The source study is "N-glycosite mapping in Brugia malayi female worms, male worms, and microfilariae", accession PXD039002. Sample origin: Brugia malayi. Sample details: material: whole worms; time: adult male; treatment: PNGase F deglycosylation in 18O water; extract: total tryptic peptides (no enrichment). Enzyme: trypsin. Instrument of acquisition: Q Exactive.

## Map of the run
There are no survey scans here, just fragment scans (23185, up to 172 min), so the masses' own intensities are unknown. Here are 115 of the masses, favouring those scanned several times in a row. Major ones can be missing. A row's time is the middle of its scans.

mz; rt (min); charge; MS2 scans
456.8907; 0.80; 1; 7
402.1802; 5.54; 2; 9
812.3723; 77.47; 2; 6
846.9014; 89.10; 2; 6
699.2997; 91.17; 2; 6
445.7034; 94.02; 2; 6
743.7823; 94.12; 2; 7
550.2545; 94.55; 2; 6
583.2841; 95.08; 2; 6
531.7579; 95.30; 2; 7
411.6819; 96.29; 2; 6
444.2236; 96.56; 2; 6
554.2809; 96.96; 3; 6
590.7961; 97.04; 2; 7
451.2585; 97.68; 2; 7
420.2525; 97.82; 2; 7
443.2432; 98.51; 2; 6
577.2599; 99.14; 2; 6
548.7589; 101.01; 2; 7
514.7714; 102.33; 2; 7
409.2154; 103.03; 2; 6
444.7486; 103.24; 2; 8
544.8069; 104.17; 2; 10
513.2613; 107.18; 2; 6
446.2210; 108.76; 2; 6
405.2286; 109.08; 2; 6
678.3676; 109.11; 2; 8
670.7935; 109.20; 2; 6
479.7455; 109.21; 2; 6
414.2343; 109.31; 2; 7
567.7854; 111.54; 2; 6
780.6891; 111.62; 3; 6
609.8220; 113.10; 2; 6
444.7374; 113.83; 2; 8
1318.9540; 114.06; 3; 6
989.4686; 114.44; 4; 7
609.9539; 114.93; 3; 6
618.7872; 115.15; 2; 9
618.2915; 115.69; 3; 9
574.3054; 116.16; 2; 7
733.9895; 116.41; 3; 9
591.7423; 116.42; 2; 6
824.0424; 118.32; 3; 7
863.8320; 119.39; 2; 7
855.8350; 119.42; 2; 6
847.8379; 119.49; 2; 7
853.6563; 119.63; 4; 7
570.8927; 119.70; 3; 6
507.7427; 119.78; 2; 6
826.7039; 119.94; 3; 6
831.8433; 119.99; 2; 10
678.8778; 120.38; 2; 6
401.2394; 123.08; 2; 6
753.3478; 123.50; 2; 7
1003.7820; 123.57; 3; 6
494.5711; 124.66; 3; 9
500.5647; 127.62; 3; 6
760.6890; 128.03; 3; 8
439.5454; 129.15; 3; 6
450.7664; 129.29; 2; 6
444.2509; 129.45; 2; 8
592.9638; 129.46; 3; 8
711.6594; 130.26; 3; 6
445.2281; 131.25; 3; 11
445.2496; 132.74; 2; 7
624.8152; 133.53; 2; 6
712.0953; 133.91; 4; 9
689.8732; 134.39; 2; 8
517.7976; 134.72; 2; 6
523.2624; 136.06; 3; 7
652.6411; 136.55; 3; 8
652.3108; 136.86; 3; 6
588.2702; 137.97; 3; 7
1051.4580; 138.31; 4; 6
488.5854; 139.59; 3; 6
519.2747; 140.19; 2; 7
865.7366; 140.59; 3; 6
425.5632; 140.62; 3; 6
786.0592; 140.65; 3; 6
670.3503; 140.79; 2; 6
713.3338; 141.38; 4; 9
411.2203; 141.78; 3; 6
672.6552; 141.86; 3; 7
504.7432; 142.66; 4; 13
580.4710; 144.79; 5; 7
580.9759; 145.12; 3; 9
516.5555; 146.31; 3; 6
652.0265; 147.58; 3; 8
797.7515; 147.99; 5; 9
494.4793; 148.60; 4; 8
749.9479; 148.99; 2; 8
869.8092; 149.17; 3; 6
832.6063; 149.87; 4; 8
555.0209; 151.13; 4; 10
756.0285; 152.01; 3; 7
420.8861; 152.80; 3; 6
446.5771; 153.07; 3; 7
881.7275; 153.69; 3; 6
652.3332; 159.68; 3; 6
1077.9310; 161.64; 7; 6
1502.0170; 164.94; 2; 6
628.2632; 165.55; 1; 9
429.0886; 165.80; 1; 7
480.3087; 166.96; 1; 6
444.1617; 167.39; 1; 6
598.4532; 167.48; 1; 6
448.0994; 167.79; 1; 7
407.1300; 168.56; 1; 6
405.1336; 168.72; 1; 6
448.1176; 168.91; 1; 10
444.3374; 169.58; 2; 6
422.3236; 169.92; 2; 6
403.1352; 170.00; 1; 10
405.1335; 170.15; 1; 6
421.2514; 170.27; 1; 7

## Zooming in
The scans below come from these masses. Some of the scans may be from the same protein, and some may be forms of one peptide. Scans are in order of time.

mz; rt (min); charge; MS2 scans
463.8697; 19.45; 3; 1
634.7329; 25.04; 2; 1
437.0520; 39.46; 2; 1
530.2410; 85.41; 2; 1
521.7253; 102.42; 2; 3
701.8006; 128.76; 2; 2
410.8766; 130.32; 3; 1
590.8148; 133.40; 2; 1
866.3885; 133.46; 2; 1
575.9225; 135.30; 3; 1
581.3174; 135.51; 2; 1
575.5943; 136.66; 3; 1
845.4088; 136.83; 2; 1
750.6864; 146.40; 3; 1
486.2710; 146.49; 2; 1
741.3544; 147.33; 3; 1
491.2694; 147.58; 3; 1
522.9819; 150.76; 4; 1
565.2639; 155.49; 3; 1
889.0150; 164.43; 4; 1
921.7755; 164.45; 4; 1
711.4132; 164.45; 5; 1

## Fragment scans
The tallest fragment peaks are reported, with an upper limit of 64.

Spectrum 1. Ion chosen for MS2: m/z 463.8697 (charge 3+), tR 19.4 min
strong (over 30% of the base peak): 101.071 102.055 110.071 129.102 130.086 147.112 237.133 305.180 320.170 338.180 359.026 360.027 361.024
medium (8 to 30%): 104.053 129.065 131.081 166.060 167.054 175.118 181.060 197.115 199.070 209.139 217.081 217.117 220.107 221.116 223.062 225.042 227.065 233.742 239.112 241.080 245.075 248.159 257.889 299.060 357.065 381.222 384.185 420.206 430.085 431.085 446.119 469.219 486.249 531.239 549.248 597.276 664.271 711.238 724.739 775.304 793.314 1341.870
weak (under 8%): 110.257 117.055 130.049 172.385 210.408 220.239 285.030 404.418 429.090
Sequence: VHTMQEDEDGTK, probability 0.99
Ion assignments: 237.133 [b2], 338.180 [b3], 102.055 [imm. E], 110.071 [imm. H], 305.180 [y3], 320.170 [b3-H2O], 147.112 [y1], 129.102 [y1-H2O], 130.086 [y1-NH3], 101.071 [imm. Q], 239.112 [int(HT)], 664.271 [y6], 549.248 [y5], 420.206 [y4], 248.159 [y2], 597.276 [b5], 217.081 [int(ED-CO)], 775.304 [y7-H2O], 531.239 [y5-H2O], 227.065 [int(ED-H2O)], 469.219 [b4], 793.314 [y7], 245.075 [int(ED)], 104.053 [imm. M], 209.139 [a2]

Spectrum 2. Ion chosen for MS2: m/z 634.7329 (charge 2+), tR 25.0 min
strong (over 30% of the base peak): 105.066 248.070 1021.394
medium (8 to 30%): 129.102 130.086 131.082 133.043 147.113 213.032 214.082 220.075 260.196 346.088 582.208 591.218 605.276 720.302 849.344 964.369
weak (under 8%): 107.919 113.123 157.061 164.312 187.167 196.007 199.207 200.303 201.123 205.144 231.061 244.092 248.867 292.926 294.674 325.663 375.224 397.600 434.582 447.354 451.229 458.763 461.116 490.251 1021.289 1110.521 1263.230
Sequence: SC(+57.02)GDEDDDDLK, probability 0.99
Ion assignments: 1021.394 [y9], 248.070 [b2], 260.196 [y2], 591.218 [y10++], 147.113 [y1], 220.075 [a2], 720.302 [y6], 129.102 [y1-H2O], 130.086 [y1-NH3], 849.344 [y7], 964.369 [y8], 133.043 [imm. C(cam)], 346.088 [int(DDD)], 605.276 [y5], 582.208 [y10-H2O++], 375.224 [y3], 231.061 [int(DD)], 461.116 [int(DDDD)], 490.251 [y4]

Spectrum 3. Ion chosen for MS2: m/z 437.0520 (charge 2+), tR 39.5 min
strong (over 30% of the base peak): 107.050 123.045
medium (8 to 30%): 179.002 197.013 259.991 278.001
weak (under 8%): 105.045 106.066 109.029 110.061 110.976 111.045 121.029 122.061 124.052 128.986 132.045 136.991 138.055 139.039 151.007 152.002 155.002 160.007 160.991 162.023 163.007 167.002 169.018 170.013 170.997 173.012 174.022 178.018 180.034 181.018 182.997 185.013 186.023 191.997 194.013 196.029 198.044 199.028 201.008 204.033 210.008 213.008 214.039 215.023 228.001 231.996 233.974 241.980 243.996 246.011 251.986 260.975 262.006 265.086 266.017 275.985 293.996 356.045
Sequence: unidentified

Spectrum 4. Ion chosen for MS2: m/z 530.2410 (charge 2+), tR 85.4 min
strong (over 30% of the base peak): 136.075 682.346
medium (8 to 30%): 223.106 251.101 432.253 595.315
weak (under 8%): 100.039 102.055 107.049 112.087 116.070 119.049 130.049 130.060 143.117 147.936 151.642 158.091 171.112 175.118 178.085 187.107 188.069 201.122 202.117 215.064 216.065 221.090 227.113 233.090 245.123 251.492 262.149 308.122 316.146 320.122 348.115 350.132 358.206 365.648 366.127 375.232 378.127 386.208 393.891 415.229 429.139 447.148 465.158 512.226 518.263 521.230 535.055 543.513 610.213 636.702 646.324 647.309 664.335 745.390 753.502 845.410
Sequence: (+42.01)-GDYSYGLSR, probability 0.99
Ion assignments: 136.075 [imm. Y], 682.346 [y6], 595.315 [y5], 432.253 [y4], 251.101 [int(YS)], 223.106 [int(YS-CO)], 175.118 [y1], 262.149 [y2], 378.127 [b3], 158.091 [y1-NH3], 245.123 [y2-NH3], 447.148 [b4-H2O], 308.122 [int(SYG)], 215.064 [b2], 350.132 [a3], 100.039 [b1], 233.090 [int(YS-H2O)], 465.158 [b4], 845.410 [y7], 143.117 [int(GL-CO)], 375.232 [y3], 112.087 [imm. R-NH3], 664.335 [y6-H2O], 348.115 [int(DYS-H2O)], 521.230 [p-H2O++], 171.112 [int(GL)], 216.065 [b2 M+1], 366.127 [int(DYS)], 358.206 [y3-NH3], 610.213 [b5-H2O], 201.122 [int(LS)], 221.090 [int(YG)], 415.229 [y4-NH3]
Looks chimeric with: VSEVQGTANR [z=2] - 187.107 [b2], 316.146 [b3], 518.263 [y5], 646.324 [y6], 745.390 [y7]

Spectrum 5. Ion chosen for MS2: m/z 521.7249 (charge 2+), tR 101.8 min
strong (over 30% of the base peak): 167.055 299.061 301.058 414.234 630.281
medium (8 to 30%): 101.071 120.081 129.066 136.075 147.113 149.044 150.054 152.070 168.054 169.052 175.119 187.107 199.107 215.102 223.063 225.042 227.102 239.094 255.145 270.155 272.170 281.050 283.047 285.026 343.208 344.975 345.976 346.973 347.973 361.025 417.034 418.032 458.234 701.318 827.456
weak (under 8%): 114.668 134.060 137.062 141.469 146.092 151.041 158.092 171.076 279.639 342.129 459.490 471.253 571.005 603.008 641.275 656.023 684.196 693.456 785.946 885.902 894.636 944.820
Sequence: none found

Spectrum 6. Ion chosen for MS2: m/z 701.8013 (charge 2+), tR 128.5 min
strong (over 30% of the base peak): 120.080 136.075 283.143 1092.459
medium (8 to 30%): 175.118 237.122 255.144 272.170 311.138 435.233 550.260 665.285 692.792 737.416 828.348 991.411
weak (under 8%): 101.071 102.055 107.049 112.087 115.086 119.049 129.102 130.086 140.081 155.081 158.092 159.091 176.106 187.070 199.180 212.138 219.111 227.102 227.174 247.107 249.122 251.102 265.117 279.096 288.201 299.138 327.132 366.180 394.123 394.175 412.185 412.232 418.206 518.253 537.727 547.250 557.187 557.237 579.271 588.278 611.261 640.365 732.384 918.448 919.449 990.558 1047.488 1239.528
Sequence: YFTYYDDYPR, probability 0.99
Ion assignments: 136.075 [imm. Y], 283.143 [a2], 1092.459 [y8], 120.080 [imm. F], 828.348 [y6], 991.411 [y7], 435.233 [y3], 311.138 [b2], 237.122 [int(TY-CO)], 550.260 [y4], 665.285 [y5], 175.118 [y1], 255.144 [y2-NH3], 272.170 [y2], 692.792 [p-H2O++], 412.185 [b3], 1239.528 [y9], 394.175 [b3-H2O], 394.123 [int(YDD)], 265.117 [int(TY)], 299.138 [int(YY-CO)], 158.092 [y1-NH3], 611.261 [y9-H2O++], 537.727 [y8-H2O++], 418.206 [y3-NH3], 279.096 [int(YD)], 249.122 [int(FT)], 251.102 [int(YD-CO)], 112.087 [imm. R-NH3], 247.107 [int(TY-H2O)], 557.237 [b4-H2O], 327.132 [int(YY)], 557.187 [int(YYDD)]

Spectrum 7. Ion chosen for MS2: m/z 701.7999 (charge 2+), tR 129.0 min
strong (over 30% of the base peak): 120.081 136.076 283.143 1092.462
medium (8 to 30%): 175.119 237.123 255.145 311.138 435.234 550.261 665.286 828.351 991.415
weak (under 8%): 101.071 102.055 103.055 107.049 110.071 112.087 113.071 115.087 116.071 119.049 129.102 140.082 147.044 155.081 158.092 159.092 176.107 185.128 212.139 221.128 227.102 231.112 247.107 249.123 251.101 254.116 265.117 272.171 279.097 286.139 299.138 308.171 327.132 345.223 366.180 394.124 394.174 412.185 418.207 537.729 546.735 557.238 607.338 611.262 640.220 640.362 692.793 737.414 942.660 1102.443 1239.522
The same precursor as scan 6. Recurring here: scan 6's y2, y3, y4, y5, y6, y7, y8 and y9.
Sequence: YFTYYDDYPR, probability 0.99
Ion assignments: 136.076 [imm. Y], 283.143 [a2], 120.081 [imm. F], 1092.462 [y8], 828.351 [y6], 435.234 [y3], 991.415 [y7], 311.138 [b2], 255.145 [y2-NH3], 237.123 [int(TY-CO)], 175.119 [y1], 665.286 [y5], 550.261 [y4], 272.171 [y2], 412.185 [b3], 394.174 [b3-H2O], 394.124 [int(YDD)], 692.793 [p-H2O++], 537.729 [y8-H2O++], 249.123 [int(FT)], 299.138 [int(YY-CO)], 1239.522 [y9], 158.092 [y1-NH3], 265.117 [int(TY)], 112.087 [imm. R-NH3], 231.112 [int(FT-H2O)], 546.735 [y8++], 418.207 [y3-NH3], 327.132 [int(YY)], 611.262 [y9-H2O++], 557.238 [b4-H2O], 247.107 [int(TY-H2O)], 251.101 [int(YD-CO)], 221.128 [int(FT-CO)], 279.097 [int(YD)]

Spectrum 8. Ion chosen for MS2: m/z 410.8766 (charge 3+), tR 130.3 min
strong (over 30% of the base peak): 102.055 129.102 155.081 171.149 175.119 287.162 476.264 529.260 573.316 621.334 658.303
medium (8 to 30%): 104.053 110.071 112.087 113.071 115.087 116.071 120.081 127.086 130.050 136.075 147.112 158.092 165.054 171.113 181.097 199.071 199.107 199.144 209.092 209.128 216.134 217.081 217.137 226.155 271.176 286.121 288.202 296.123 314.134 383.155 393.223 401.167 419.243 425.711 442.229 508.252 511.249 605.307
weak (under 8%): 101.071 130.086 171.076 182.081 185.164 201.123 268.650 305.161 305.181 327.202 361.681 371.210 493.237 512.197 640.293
Sequence: KPTDSEPGMIR, probability 0.99
Ion assignments: 476.264 [y4], 573.316 [y5], 287.162 [y5++], 102.055 [imm. E], 175.119 [y1], 155.081 [int(PG)], 658.303 [b6], 529.260 [b5], 419.243 [y3], 226.155 [b2], 442.229 [b4], 288.202 [y2], 158.092 [y1-NH3], 286.121 [int(PGM)], 511.249 [b5-H2O], 314.134 [int(PTD)], 271.176 [y2-NH3], 104.053 [imm. M], 127.086 [int(PG-CO)], 199.107 [int(PT)], 181.097 [int(PT-H2O)], 199.071 [int(TD-H2O)], 209.128 [b2-NH3], 217.081 [int(TD)], 112.087 [imm. R-NH3], 171.113 [int(PT-CO)], 401.167 [int(PTDS)], 296.123 [int(PTD-H2O)], 640.293 [b6-H2O], 327.202 [b3]

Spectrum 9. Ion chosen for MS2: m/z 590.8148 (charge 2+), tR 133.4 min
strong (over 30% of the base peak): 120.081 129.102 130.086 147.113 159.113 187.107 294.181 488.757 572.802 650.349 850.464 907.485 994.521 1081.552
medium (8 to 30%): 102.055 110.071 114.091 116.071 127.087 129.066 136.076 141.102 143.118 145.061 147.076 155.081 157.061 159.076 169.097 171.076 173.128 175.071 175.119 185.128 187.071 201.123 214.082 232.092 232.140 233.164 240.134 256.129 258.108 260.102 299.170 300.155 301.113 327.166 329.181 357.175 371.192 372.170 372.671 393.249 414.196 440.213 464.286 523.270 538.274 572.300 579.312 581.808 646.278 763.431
Sequence: VSSGSLADAVFK, probability 0.99
Ion assignments: 187.107 [b2], 994.521 [y10], 159.113 [a2], 120.081 [imm. F], 294.181 [y2], 650.349 [y6], 1081.552 [y11], 488.757 [y10-H2O++], 147.113 [y1], 907.485 [y9], 130.086 [y1-NH3], 129.102 [y1-H2O], 850.464 [y8], 258.108 [int(ADA)], 169.097 [b2-H2O], 579.312 [y5], 763.431 [y7], 173.128 [int(SL-CO)], 187.071 [int(AD)], 214.082 [int(SSG-H2O)], 464.286 [y4], 145.061 [int(SG)], 256.129 [b3-H2O], 147.076 [int(SS-CO)], 157.061 [int(SS-H2O)], 393.249 [y3], 232.092 [int(SSG)], 175.071 [int(SS)], 371.192 [int(LADA)], 300.155 [int(LAD)], 581.808 [p-H2O++], 159.076 [int(AD-CO)], 201.123 [int(SL)], 185.128 [int(LA)], 329.181 [int(GSLA)], 357.175 [int(ADAV)]

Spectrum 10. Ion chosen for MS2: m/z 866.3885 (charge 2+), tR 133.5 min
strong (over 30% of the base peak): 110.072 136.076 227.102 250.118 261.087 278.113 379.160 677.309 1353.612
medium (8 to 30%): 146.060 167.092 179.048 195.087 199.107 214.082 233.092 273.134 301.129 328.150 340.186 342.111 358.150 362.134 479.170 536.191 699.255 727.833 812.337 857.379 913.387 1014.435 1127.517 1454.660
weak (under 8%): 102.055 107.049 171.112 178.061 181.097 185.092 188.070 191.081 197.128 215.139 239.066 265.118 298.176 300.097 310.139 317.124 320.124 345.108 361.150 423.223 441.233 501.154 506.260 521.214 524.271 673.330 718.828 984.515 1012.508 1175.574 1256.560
Sequence: NYTPEITTLYGHYC(+57.02), probability 0.99
Ion assignments: 1353.612 [y11], 278.113 [b2], 250.118 [a2], 261.087 [b2-NH3], 227.102 [int(PE)], 136.076 [imm. Y], 110.072 [imm. H], 677.309 [y11++], 379.160 [b3], 199.107 [int(TP)], 727.833 [y12++], 1014.435 [y8], 699.255 [y5], 195.087 [int(GH)], 358.150 [int(YGH)], 342.111 [y2], 1454.660 [y12], 536.191 [y4], 857.379 [p-H2O++], 340.186 [int(PEI)], 179.048 [y1], 479.170 [y3], 913.387 [y7], 1127.517 [y9], 362.134 [b3-NH3], 301.129 [int(HY)], 167.092 [int(GH-CO)], 273.134 [int(HY-CO)], 812.337 [y6], 328.150 [int(TPE)], 718.828 [y12-H2O++], 265.118 [int(YT)], 361.150 [b3-H2O], 102.055 [imm. E], 310.139 [int(TPE-H2O)], 441.233 [int(TPEI)], 215.139 [int(IT)], 1256.560 [y10], 181.097 [int(TP-H2O)], 171.112 [int(TP-CO)], 521.214 [int(YGHY)], 197.128 [int(IT-H2O)]

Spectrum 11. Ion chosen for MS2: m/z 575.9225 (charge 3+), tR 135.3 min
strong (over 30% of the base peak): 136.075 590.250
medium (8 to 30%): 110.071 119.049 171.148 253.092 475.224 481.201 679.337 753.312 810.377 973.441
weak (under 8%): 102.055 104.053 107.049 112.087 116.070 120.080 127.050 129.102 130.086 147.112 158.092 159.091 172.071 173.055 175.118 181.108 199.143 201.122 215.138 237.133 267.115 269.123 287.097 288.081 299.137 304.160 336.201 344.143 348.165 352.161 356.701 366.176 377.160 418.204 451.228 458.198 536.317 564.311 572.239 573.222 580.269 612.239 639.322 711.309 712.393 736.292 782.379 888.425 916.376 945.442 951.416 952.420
Sequence: VVHDIDMYYN(+0.98)GNER, probability 0.99
Ion assignments: 136.075 [imm. Y], 590.250 [y5], 753.312 [y6], 110.071 [imm. H], 475.224 [y4], 679.337 [b6], 253.092 [int(HD)], 171.148 [a2], 481.201 [int(HDID)], 810.377 [b7], 973.441 [b8], 175.118 [y1], 451.228 [b4], 104.053 [imm. M], 336.201 [b3], 377.160 [y6++], 573.222 [y5-NH3], 199.143 [b2], 352.161 [int(VHD)], 158.092 [y1-NH3], 304.160 [y2], 564.311 [b5], 173.055 [int(N(+0.98)G)], 916.376 [y7], 366.176 [int(HDI)], 945.442 [a8], 572.239 [y5-H2O], 237.133 [int(VH)], 344.143 [int(DID)], 782.379 [a7], 458.198 [y4-NH3], 112.087 [imm. R-NH3], 287.097 [int(N(+0.98)GN)], 736.292 [y6-NH3], 418.204 [y3], 536.317 [a5], 102.055 [imm. E], 172.071 [int(GN)]

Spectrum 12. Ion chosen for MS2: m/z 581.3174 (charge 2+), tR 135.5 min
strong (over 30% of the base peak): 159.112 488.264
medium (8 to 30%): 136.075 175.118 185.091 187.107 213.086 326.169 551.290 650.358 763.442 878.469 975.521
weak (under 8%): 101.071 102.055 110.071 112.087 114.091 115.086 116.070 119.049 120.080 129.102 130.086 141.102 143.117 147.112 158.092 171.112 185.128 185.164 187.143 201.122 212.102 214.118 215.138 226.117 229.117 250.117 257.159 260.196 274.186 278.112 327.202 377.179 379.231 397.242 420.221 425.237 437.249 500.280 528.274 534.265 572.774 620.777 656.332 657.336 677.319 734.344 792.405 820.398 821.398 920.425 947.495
Sequence: SVPDLVNYVR, probability 0.99
Ion assignments: 488.264 [y8++], 159.112 [a2], 213.086 [int(PD)], 975.521 [y8], 763.442 [y6], 878.469 [y7], 136.075 [imm. Y], 551.290 [y4], 650.358 [y5], 175.118 [y1], 326.169 [int(PDL)], 185.091 [int(PD-CO)], 187.107 [b2], 437.249 [y3], 229.117 [int(DL)], 257.159 [y2-NH3], 250.117 [int(NY-CO)], 214.118 [int(VN)], 278.112 [int(NY)], 534.265 [y4-NH3], 274.186 [y2], 377.179 [int(VNY)], 425.237 [int(VPDL)], 201.122 [int(DL-CO)], 112.087 [imm. R-NH3], 327.202 [int(LVN)], 420.221 [y3-NH3], 158.092 [y1-NH3]

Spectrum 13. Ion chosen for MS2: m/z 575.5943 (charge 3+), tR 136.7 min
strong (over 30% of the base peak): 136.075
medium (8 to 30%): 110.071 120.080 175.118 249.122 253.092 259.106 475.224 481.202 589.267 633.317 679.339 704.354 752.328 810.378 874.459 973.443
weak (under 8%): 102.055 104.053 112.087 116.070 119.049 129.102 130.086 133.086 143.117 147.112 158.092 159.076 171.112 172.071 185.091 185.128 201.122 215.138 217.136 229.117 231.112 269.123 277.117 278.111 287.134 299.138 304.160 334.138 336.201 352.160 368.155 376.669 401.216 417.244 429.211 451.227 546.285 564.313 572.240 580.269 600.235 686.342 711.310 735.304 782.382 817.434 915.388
Against scan 11, this peptide measures about 0.98 Da lighter. Recurring here: scan 11's b4, b5, b6, b7, b8, y1, y2 and y4. Moved by the same mass, divided by the ion's charge: scan 11's y5 to 589.267, y6 to 752.328, y6++ to 376.669, y7 to 915.388.
Sequence: VVHDIDMYYNGNER, probability 0.99
Ion assignments: 136.075 [imm. Y], 589.267 [y5], 752.328 [y6], 110.071 [imm. H], 175.118 [y1], 679.339 [b6], 475.224 [y4], 810.378 [b7], 253.092 [int(HD)], 481.202 [int(HDID)], 973.443 [b8], 104.053 [imm. M], 572.240 [y5-NH3], 102.055 [imm. E], 735.304 [y6-NH3], 451.227 [b4], 201.122 [int(DI-CO)], 336.201 [b3], 158.092 [y1-NH3], 915.388 [y7], 172.071 [int(NG)], 287.134 [y2-NH3], 112.087 [imm. R-NH3], 352.160 [int(VHD)], 376.669 [y6++], 278.111 [int(YN)], 304.160 [y2], 711.310 [b12++], 368.155 [y6-NH3++], 564.313 [b5], 782.382 [a7], 229.117 [int(DI)]
Looks chimeric with: EFGLASELER [z=2] - 277.117 [b2], 334.138 [b3], 417.244 [y3], 546.285 [y4], 633.317 [y5], 704.354 [y6], 817.434 [y7], 874.459 [y8]

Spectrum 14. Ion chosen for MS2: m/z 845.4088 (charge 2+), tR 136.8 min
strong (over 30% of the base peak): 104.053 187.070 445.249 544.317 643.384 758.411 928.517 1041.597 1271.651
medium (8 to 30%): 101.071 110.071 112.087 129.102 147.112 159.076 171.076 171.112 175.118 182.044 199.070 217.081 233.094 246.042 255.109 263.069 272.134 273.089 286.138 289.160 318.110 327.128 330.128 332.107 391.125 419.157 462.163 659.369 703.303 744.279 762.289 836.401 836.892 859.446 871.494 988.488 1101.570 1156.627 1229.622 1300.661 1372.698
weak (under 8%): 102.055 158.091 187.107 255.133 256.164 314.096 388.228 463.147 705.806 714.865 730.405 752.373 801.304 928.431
Sequence: DAMTDDLGLDVVGVNR, probability 0.99
Ion assignments: 928.517 [y9], 104.053 [imm. M], 445.249 [y4], 758.411 [y7], 643.384 [y6], 187.070 [b2], 1271.651 [y12], 1041.597 [y10], 544.317 [y5], 159.076 [a2], 175.118 [y1], 289.160 [y2], 1372.698 [y13], 871.494 [y8], 272.134 [y2-NH3], 1156.627 [y11], 332.107 [int(TDD)], 318.110 [b3], 286.138 [int(DLG)], 836.892 [p-NH3++], 419.157 [b4], 171.112 [int(LG)], 744.279 [b7-H2O], 233.094 [int(MT)], 762.289 [b7], 199.070 [int(TD-H2O)], 112.087 [imm. R-NH3], 836.401 [p-H2O++], 217.081 [int(TD)], 752.373 [y14++], 158.091 [y1-NH3], 314.096 [int(TDD-H2O)], 463.147 [int(MTDD)], 388.228 [y3], 256.164 [int(VVG)], 801.304 [b8-H2O]

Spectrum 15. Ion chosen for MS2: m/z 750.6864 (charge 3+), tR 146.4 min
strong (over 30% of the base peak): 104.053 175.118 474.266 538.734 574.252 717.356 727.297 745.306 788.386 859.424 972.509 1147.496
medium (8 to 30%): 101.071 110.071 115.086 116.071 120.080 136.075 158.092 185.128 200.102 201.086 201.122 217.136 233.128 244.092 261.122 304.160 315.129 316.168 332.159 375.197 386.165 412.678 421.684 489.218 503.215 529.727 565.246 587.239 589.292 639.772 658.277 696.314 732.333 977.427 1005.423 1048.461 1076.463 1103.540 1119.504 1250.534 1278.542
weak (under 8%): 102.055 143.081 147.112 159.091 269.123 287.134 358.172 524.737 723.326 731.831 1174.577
Sequence: ADRDEASPYAAMLAAQDVAER, probability 0.99
Ion assignments: 859.424 [y8], 788.386 [y7], 574.252 [b11++], 175.118 [y1], 745.306 [b7], 1147.496 [b11], 474.266 [y4], 538.734 [b10++], 972.509 [y9], 104.053 [imm. M], 727.297 [b7-H2O], 717.356 [y6], 421.684 [b8++], 589.292 [y5], 639.772 [b12++], 375.197 [y3], 233.128 [int(PY-CO)], 1278.542 [b12], 1005.423 [b9], 1076.463 [b10], 115.086 [int(AA-CO)], 136.075 [imm. Y], 1119.504 [a11], 244.092 [int(QD)], 696.314 [b13++], 261.122 [int(PY)], 1103.540 [y10], 332.159 [int(PYA)], 304.160 [y2], 1250.534 [a12], 316.168 [int(AML)], 386.165 [int(AAQD)], 503.215 [b9++], 977.427 [a9], 201.086 [int(EA)], 565.246 [b11-H2O++], 1048.461 [a10], 315.129 [int(AQD)], 658.277 [b6], 158.092 [y1-NH3], 200.102 [int(AQ)], 101.071 [imm. Q], 412.678 [b8-H2O++], 185.128 [int(LA)], 587.239 [b5], 529.727 [b10-H2O++], 287.134 [y2-NH3], 1174.577 [y11], 102.055 [imm. E], 731.831 [b14++], 358.172 [y3-NH3], 143.081 [int(AA)], 723.326 [b14-NH3++]

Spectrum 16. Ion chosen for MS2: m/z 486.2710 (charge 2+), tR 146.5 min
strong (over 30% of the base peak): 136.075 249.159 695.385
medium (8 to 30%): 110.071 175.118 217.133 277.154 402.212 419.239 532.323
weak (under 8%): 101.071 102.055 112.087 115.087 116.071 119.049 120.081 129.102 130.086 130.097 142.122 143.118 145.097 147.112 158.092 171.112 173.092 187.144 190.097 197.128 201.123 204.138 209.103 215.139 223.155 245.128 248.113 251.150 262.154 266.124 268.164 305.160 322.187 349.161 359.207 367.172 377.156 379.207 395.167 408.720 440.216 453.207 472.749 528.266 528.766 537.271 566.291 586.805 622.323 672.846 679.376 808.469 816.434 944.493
Sequence: YIYIPFR, probability 0.99
Ion assignments: 136.075 [imm. Y], 249.159 [a2], 695.385 [y5], 175.118 [y1], 419.239 [y3], 277.154 [b2], 402.212 [y3-NH3], 217.133 [int(PF-CO)], 532.323 [y4], 305.160 [y2-NH3], 120.081 [imm. F], 158.092 [y1-NH3], 245.128 [int(PF)], 808.469 [y6], 440.216 [b3], 112.087 [imm. R-NH3], 322.187 [y2]
Looks chimeric with: ITAVEGAHLLYDR [z=3] - 215.139 [b2], 453.207 [y3], 566.291 [y4], 679.376 [y5], 816.434 [y6], 944.493 [y8]

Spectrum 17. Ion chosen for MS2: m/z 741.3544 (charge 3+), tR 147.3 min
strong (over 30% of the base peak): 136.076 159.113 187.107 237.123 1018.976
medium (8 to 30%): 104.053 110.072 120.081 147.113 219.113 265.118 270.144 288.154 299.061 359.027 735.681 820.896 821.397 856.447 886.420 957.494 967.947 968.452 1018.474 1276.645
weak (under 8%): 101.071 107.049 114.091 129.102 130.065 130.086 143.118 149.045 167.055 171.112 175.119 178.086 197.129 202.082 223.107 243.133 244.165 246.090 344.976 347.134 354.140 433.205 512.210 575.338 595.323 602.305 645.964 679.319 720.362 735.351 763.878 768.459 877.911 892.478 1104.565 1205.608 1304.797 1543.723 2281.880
Sequence: SVTYMNSYATFTGSHELSVK, probability 0.99
Ion assignments: 159.113 [a2], 136.076 [imm. Y], 237.123 [int(TY-CO)], 187.107 [b2], 1018.976 [y18++ M+1], 886.420 [y16++], 1018.474 [y18++], 968.452 [y17++ M+1], 120.081 [imm. F], 110.072 [imm. H], 265.118 [int(TY)], 288.154 [b3], 821.397 [y15++ M+1], 104.053 [imm. M], 1276.645 [y12], 270.144 [b3-H2O], 147.113 [y1], 820.896 [y15++], 967.947 [y17++], 856.447 [y8], 957.494 [y9], 735.681 [p-NH3+++], 129.102 [y1-H2O], 1104.565 [y10], 1205.608 [y11], 202.082 [int(NS)], 246.090 [int(MN)], 130.086 [y1-NH3], 679.319 [y18+++], 433.205 [b4-H2O], 735.351 [p-H2O+++], 243.133 [int(EL)], 763.878 [y14++], 575.338 [y5], 877.911 [y16-NH3++], 354.140 [int(SHE)], 720.362 [y13++]

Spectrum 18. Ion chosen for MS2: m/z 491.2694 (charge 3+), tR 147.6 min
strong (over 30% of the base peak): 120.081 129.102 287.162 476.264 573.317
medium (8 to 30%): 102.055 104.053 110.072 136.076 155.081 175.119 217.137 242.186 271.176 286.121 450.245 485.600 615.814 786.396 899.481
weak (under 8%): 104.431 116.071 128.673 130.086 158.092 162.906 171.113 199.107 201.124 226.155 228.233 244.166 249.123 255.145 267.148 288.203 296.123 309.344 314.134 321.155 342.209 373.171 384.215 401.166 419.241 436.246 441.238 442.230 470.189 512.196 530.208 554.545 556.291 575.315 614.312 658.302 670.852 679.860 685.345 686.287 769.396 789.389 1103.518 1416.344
Against scan 8, the neutral mass is about 241.18 Da heavier. The peaks in common include that scan's y1, y2, y3, y4, y5 and y5++. Shifted by that mass: scan 8's b6 to 899.481 (b8 here).
Sequence: LKKPTDSEPGMIR, probability 0.99
Ion assignments: 573.317 [y5], 287.162 [y5++], 476.264 [y4], 175.119 [y1], 450.245 [b8++], 615.814 [y11++], 155.081 [int(PG)], 102.055 [imm. E], 104.053 [imm. M], 899.481 [b8], 242.186 [b2], 271.176 [y2-NH3], 286.121 [int(PGM)], 670.852 [y12-H2O++], 419.241 [y3], 288.203 [y2], 199.107 [int(PT)], 314.134 [int(PTD)], 171.113 [int(PT-CO)], 679.860 [y12++], 789.389 [y7], 530.208 [int(PTDSE)], 441.238 [b8-H2O++], 296.123 [int(PTD-H2O)], 556.291 [y5-NH3], 226.155 [int(KP)], 442.230 [int(KPTD)], 342.209 [b6++], 158.092 [y1-NH3], 401.166 [int(PTDS)]

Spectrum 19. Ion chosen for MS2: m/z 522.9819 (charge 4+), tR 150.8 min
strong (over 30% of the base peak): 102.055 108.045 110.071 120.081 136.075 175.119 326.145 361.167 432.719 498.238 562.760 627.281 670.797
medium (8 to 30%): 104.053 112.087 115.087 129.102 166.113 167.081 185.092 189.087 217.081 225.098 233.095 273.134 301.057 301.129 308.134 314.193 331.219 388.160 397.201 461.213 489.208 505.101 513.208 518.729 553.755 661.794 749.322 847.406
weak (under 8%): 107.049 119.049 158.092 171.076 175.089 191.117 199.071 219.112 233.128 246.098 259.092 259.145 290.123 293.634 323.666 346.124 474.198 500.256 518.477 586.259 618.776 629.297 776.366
Sequence: TSHYPYSEEMAFEADRR, probability 0.99
Ion assignments: 136.075 [imm. Y], 670.797 [y11++], 110.071 [imm. H], 562.760 [y9++], 498.238 [y8++], 175.119 [y1], 120.081 [imm. F], 326.145 [b3], 102.055 [imm. E], 432.719 [y7++], 627.281 [y10++], 489.208 [b4], 331.219 [y2], 166.113 [y2++], 104.053 [imm. M], 308.134 [b3-H2O], 217.081 [int(SE)], 189.087 [b2], 301.129 [int(HY)], 112.087 [imm. R-NH3], 397.201 [y6++], 461.213 [a4], 273.134 [int(HY-CO)], 314.193 [y2-NH3], 553.755 [y9-H2O++], 518.729 [p-NH3++++], 749.322 [b6], 847.406 [y7-NH3], 225.098 [int(SH)], 388.160 [int(SHY)], 661.794 [y11-H2O++], 776.366 [y6-NH3], 259.092 [int(EE)], 518.477 [p-H2O++++], 586.259 [b5], 346.124 [int(SEE)], 191.117 [int(AF-CO)], 259.145 [y4++], 629.297 [y5-NH3], 219.112 [int(AF)], 323.666 [y5++], 158.092 [y1-NH3], 474.198 [b8-H2O++], 500.256 [y4-NH3], 199.071 [int(SE-H2O)], 171.076 [b2-H2O], 293.634 [b5++]

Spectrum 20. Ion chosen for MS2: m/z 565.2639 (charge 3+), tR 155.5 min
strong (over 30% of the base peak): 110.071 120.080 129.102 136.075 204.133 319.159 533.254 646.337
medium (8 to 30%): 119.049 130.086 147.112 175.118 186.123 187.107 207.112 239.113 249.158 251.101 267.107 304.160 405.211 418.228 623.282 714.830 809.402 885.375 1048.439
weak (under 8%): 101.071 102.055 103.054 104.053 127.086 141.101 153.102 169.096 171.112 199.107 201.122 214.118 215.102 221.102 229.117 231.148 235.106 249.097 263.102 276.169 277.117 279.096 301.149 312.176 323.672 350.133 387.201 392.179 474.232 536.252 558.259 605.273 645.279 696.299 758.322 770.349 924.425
Sequence: KFEMSFDYIDVDGK, probability 0.99
Ion assignments: 136.075 [imm. Y], 120.080 [imm. F], 533.254 [y5], 129.102 [y1-H2O], 204.133 [y2], 319.159 [y3], 646.337 [y6], 885.375 [b7], 187.107 [y2-NH3], 186.123 [y2-H2O], 251.101 [int(DY-CO)], 418.228 [y4], 1048.439 [b8], 147.112 [y1], 623.282 [b5], 809.402 [y7], 405.211 [b3], 130.086 [y1-NH3], 207.112 [int(SF-CO)], 536.252 [b4], 215.102 [int(DV)], 924.425 [y8], 229.117 [int(ID)], 277.117 [int(FE)], 605.273 [b5-H2O], 263.102 [int(FD)], 387.201 [b3-H2O], 104.053 [imm. M], 770.349 [b6], 279.096 [int(DY)], 301.149 [y3-H2O], 392.179 [int(DYI)], 276.169 [b2], 323.672 [y6++], 201.122 [int(ID-CO)], 235.106 [int(SF)], 102.055 [imm. E], 350.133 [int(SFD)]

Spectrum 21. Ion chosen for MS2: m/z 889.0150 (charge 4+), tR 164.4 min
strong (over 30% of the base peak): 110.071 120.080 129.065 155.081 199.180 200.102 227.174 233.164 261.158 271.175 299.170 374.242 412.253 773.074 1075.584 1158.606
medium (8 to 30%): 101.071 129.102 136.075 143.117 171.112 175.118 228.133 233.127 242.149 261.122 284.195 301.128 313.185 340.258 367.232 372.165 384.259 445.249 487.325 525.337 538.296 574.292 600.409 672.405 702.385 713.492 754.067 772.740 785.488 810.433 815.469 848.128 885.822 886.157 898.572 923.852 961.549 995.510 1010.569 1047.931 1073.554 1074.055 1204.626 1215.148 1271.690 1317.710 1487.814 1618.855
Sequence: GAAVILFLLILIGLGVAYHMGILEPYIKEAQAR, probability 0.99
Ion assignments: 200.102 [b3], 227.174 [int(IL)], 199.180 [int(IL-CO)], 299.170 [b4], 261.158 [int(LF)], 374.242 [int(ILF)], 1075.584 [y9], 271.175 [a4], 110.071 [imm. H], 233.164 [int(LF-CO)], 412.253 [b5], 129.065 [b2], 120.080 [imm. F], 773.074 [y21+++ M+1], 1158.606 [y21++], 1074.055 [y19++ M+1], 886.157 [y24+++ M+1], 810.433 [y22+++], 340.258 [int(LLI)], 487.325 [int(ILFL)], 143.117 [int(AV-CO)], 284.195 [int(AVI)], 702.385 [y6], 1487.814 [y13], 171.112 [int(AV)], 772.740 [y21+++], 261.122 [int(PY)], 1073.554 [y19++], 445.249 [y4], 228.133 [int(GLG)], 538.296 [y9++], 525.337 [b6], 384.259 [a5], 136.075 [imm. Y], 101.071 [a2], 1215.148 [y22++], 785.488 [b8], 898.572 [b9], 242.149 [int(AAV)], 848.128 [y23+++], 233.127 [int(PY-CO)], 1317.710 [y11], 574.292 [y5], 1271.690 [y23++], 1618.855 [y14], 672.405 [b7], 175.118 [y1], 1204.626 [y10], 885.822 [y24+++], 301.128 [int(YH)], 995.510 [y17++], 815.469 [y7], 372.165 [int(AYH)], 1047.931 [y28+++]

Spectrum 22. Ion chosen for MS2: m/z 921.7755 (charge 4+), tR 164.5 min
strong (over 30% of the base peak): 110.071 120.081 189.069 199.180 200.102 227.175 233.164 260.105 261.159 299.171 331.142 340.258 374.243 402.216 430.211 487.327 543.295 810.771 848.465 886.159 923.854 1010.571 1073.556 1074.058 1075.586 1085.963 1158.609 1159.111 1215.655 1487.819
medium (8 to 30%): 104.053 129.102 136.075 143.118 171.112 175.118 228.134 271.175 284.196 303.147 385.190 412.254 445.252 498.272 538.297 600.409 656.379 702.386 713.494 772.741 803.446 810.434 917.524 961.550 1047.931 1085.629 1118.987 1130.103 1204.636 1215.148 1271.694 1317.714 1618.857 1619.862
Compared with scan 21, the neutral mass is about 131.04 Da heavier. The peaks in common include that scan's y14, y19++, y21++, y21+++, y22++, y22+++, y23++ and y28+++. Moved by the same mass: that scan's b2 to 260.105 (b3 here), b3 to 331.142 (b4 here), b4 to 430.211 (b5 here), b5 to 543.295 (b6 here), b6 to 656.379 (b7 here).
Sequence: MGAAVILFLLILIGLGVAYHMGILEPYIKEAQAR, probability 0.99
Ion assignments: 1159.111 [y21++ M+1], 260.105 [b3], 227.175 [int(IL)], 261.159 [int(LF)], 1075.586 [y9], 374.243 [int(ILF)], 189.069 [b2], 199.180 [int(IL-CO)], 1158.609 [y21++], 331.142 [b4], 1085.963 [y29+++ M+1], 430.211 [b5], 1074.058 [y19++ M+1], 110.071 [imm. H], 120.081 [imm. F], 810.771 [y22+++ M+1], 1215.655 [y22++ M+1], 299.171 [int(GAAV)], 487.327 [int(ILFL)], 402.216 [y10+++], 233.164 [int(LF-CO)], 1073.556 [y19++], 543.295 [b6], 1487.819 [y13], 340.258 [int(LLI)], 200.102 [int(AQ)], 1271.694 [y23++], 104.053 [imm. M], 1215.148 [y22++], 772.741 [y21+++], 284.196 [int(AVI)], 303.147 [a4], 656.379 [b7], 702.386 [y6], 1317.714 [y11], 1085.629 [y29+++], 136.075 [imm. Y], 445.252 [y4], 538.297 [y9++], 1619.862 [y14 M+1], 810.434 [y22+++], 803.446 [b8], 917.524 [p-NH3++++], 1204.636 [y10], 1130.103 [y20++], 1047.931 [y28+++], 1618.857 [y14], 228.134 [int(GLG)], 171.112 [int(AV)], 175.118 [y1], 143.118 [int(AV-CO)]

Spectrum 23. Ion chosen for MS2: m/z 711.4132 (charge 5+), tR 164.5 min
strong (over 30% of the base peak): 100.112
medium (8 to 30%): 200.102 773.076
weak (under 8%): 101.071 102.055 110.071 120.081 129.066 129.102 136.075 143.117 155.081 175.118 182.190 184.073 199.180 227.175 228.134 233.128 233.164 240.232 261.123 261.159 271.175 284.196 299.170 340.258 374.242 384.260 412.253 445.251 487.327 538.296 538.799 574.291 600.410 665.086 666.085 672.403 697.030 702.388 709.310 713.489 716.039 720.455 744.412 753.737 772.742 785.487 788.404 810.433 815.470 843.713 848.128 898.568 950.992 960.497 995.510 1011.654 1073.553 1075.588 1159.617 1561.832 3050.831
The same neutral mass as scan 21, in a different charge state and at about the same time. Recurring here: that scan's y7, y9, y9++, y17++, y19++, y21+++, y22+++ and y23+++.
Sequence: GAAVILFLLILIGLGVAYHMGILEPYIKEAQAR, probability 0.99
Ion assignments: 773.076 [y21+++ M+1], 200.102 [b3], 120.081 [imm. F], 810.433 [y22+++], 110.071 [imm. H], 1075.588 [y9], 772.742 [y21+++], 716.039 [y19+++], 702.388 [y6], 136.075 [imm. Y], 129.066 [b2], 538.799 [y9++ M+1], 101.071 [a2], 374.242 [int(ILF)], 299.170 [b4], 538.296 [y9++], 175.118 [y1], 1011.654 [b10], 487.327 [int(ILFL)], 744.412 [y13++], 102.055 [imm. E], 574.291 [y5], 271.175 [a4], 848.128 [y23+++], 815.470 [y7], 898.568 [b9], 785.487 [b8], 228.134 [int(GLG)], 445.251 [y4], 412.253 [b5], 340.258 [int(LLI)], 1073.553 [y19++], 697.030 [y18+++], 384.260 [a5], 284.196 [int(AVI)], 950.992 [y16-H2O++], 995.510 [y17++], 672.403 [b7], 753.737 [y20+++]

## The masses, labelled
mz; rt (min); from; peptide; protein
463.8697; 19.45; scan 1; VHTMQEDEDGTK; bma-trxr-1
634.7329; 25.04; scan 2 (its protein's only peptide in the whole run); SC(+57.02)GDEDDDDLK; Bma-snap-1 (rests on one peptide)
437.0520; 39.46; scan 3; no label; -
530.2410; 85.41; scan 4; (+42.01)-GDYSYGLSR; Bm5388, isoform a (A0A0K0JIQ0)
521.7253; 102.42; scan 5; no label; -
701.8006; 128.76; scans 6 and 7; YFTYYDDYPR; Bm5388, isoform a (A0A0K0JIQ0)
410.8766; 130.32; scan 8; KPTDSEPGMIR; bma-trxr-1
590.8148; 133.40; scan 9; VSSGSLADAVFK; bma-trxr-1
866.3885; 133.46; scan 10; NYTPEITTLYGHYC(+57.02); Bm5388, isoform a (A0A0K0JIQ0)
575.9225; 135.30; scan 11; VVHDIDMYYN(+0.98)GNER; Bm7191 (A0A0I9NBN2)
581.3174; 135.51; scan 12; SVPDLVNYVR; Bm5388, isoform a (A0A0K0JIQ0)
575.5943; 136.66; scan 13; VVHDIDMYYNGNER; Bm7191 (A0A0I9NBN2)
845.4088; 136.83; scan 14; DAMTDDLGLDVVGVNR; bma-trxr-1
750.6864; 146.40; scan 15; ADRDEASPYAAMLAAQDVAER; bma-rps-14
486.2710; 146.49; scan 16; YIYIPFR; Bm5388, isoform a (A0A0K0JIQ0)
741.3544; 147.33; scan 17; SVTYMNSYATFTGSHELSVK; bma-trxr-1
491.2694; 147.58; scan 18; LKKPTDSEPGMIR; bma-trxr-1
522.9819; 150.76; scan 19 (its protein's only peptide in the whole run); TSHYPYSEEMAFEADRR; Beta-glucuronidase (A0A0J9Y3Z7) (rests on one peptide)
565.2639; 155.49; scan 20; KFEMSFDYIDVDGK; Bm7191 (A0A0I9NBN2)
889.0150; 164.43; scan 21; GAAVILFLLILIGLGVAYHMGILEPYIKEAQAR; Uncharacterized protein (A8QDP0)
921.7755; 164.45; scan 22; MGAAVILFLLILIGLGVAYHMGILEPYIKEAQAR; Uncharacterized protein (A8QDP0)
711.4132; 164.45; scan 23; GAAVILFLLILIGLGVAYHMGILEPYIKEAQAR; Uncharacterized protein (A8QDP0)

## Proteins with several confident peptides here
- Scans 1, 8, 9, 14, 17 and 18: 6 peptides of thioredoxin-disulfide reductase (NADPH) (bma-trxr-1, A0A1I9G0T9). These scans cover residues 123-134, 334-353, 468-492 and 508-523 of its 713 residues.
- Scans 4, 6, 7, 10, 12 and 16: 5 peptides of Bm5388, isoform a (Bm1_36960, A0A0K0JIQ0). These scans cover residues 2-10, 31-40, 122-138 and 141-154 of its 154 residues.
- Scans 11, 13 and 20: 2 peptides of Bm7191 (Bm7191, A0A0I9NBN2). These scans cover residues 251-278 of its 641 residues.
- Scans 21, 22 and 23: 2 peptides of Uncharacterized protein (Bm1_52985, A8QDP0). These scans cover residues 1-34 of its 44 residues.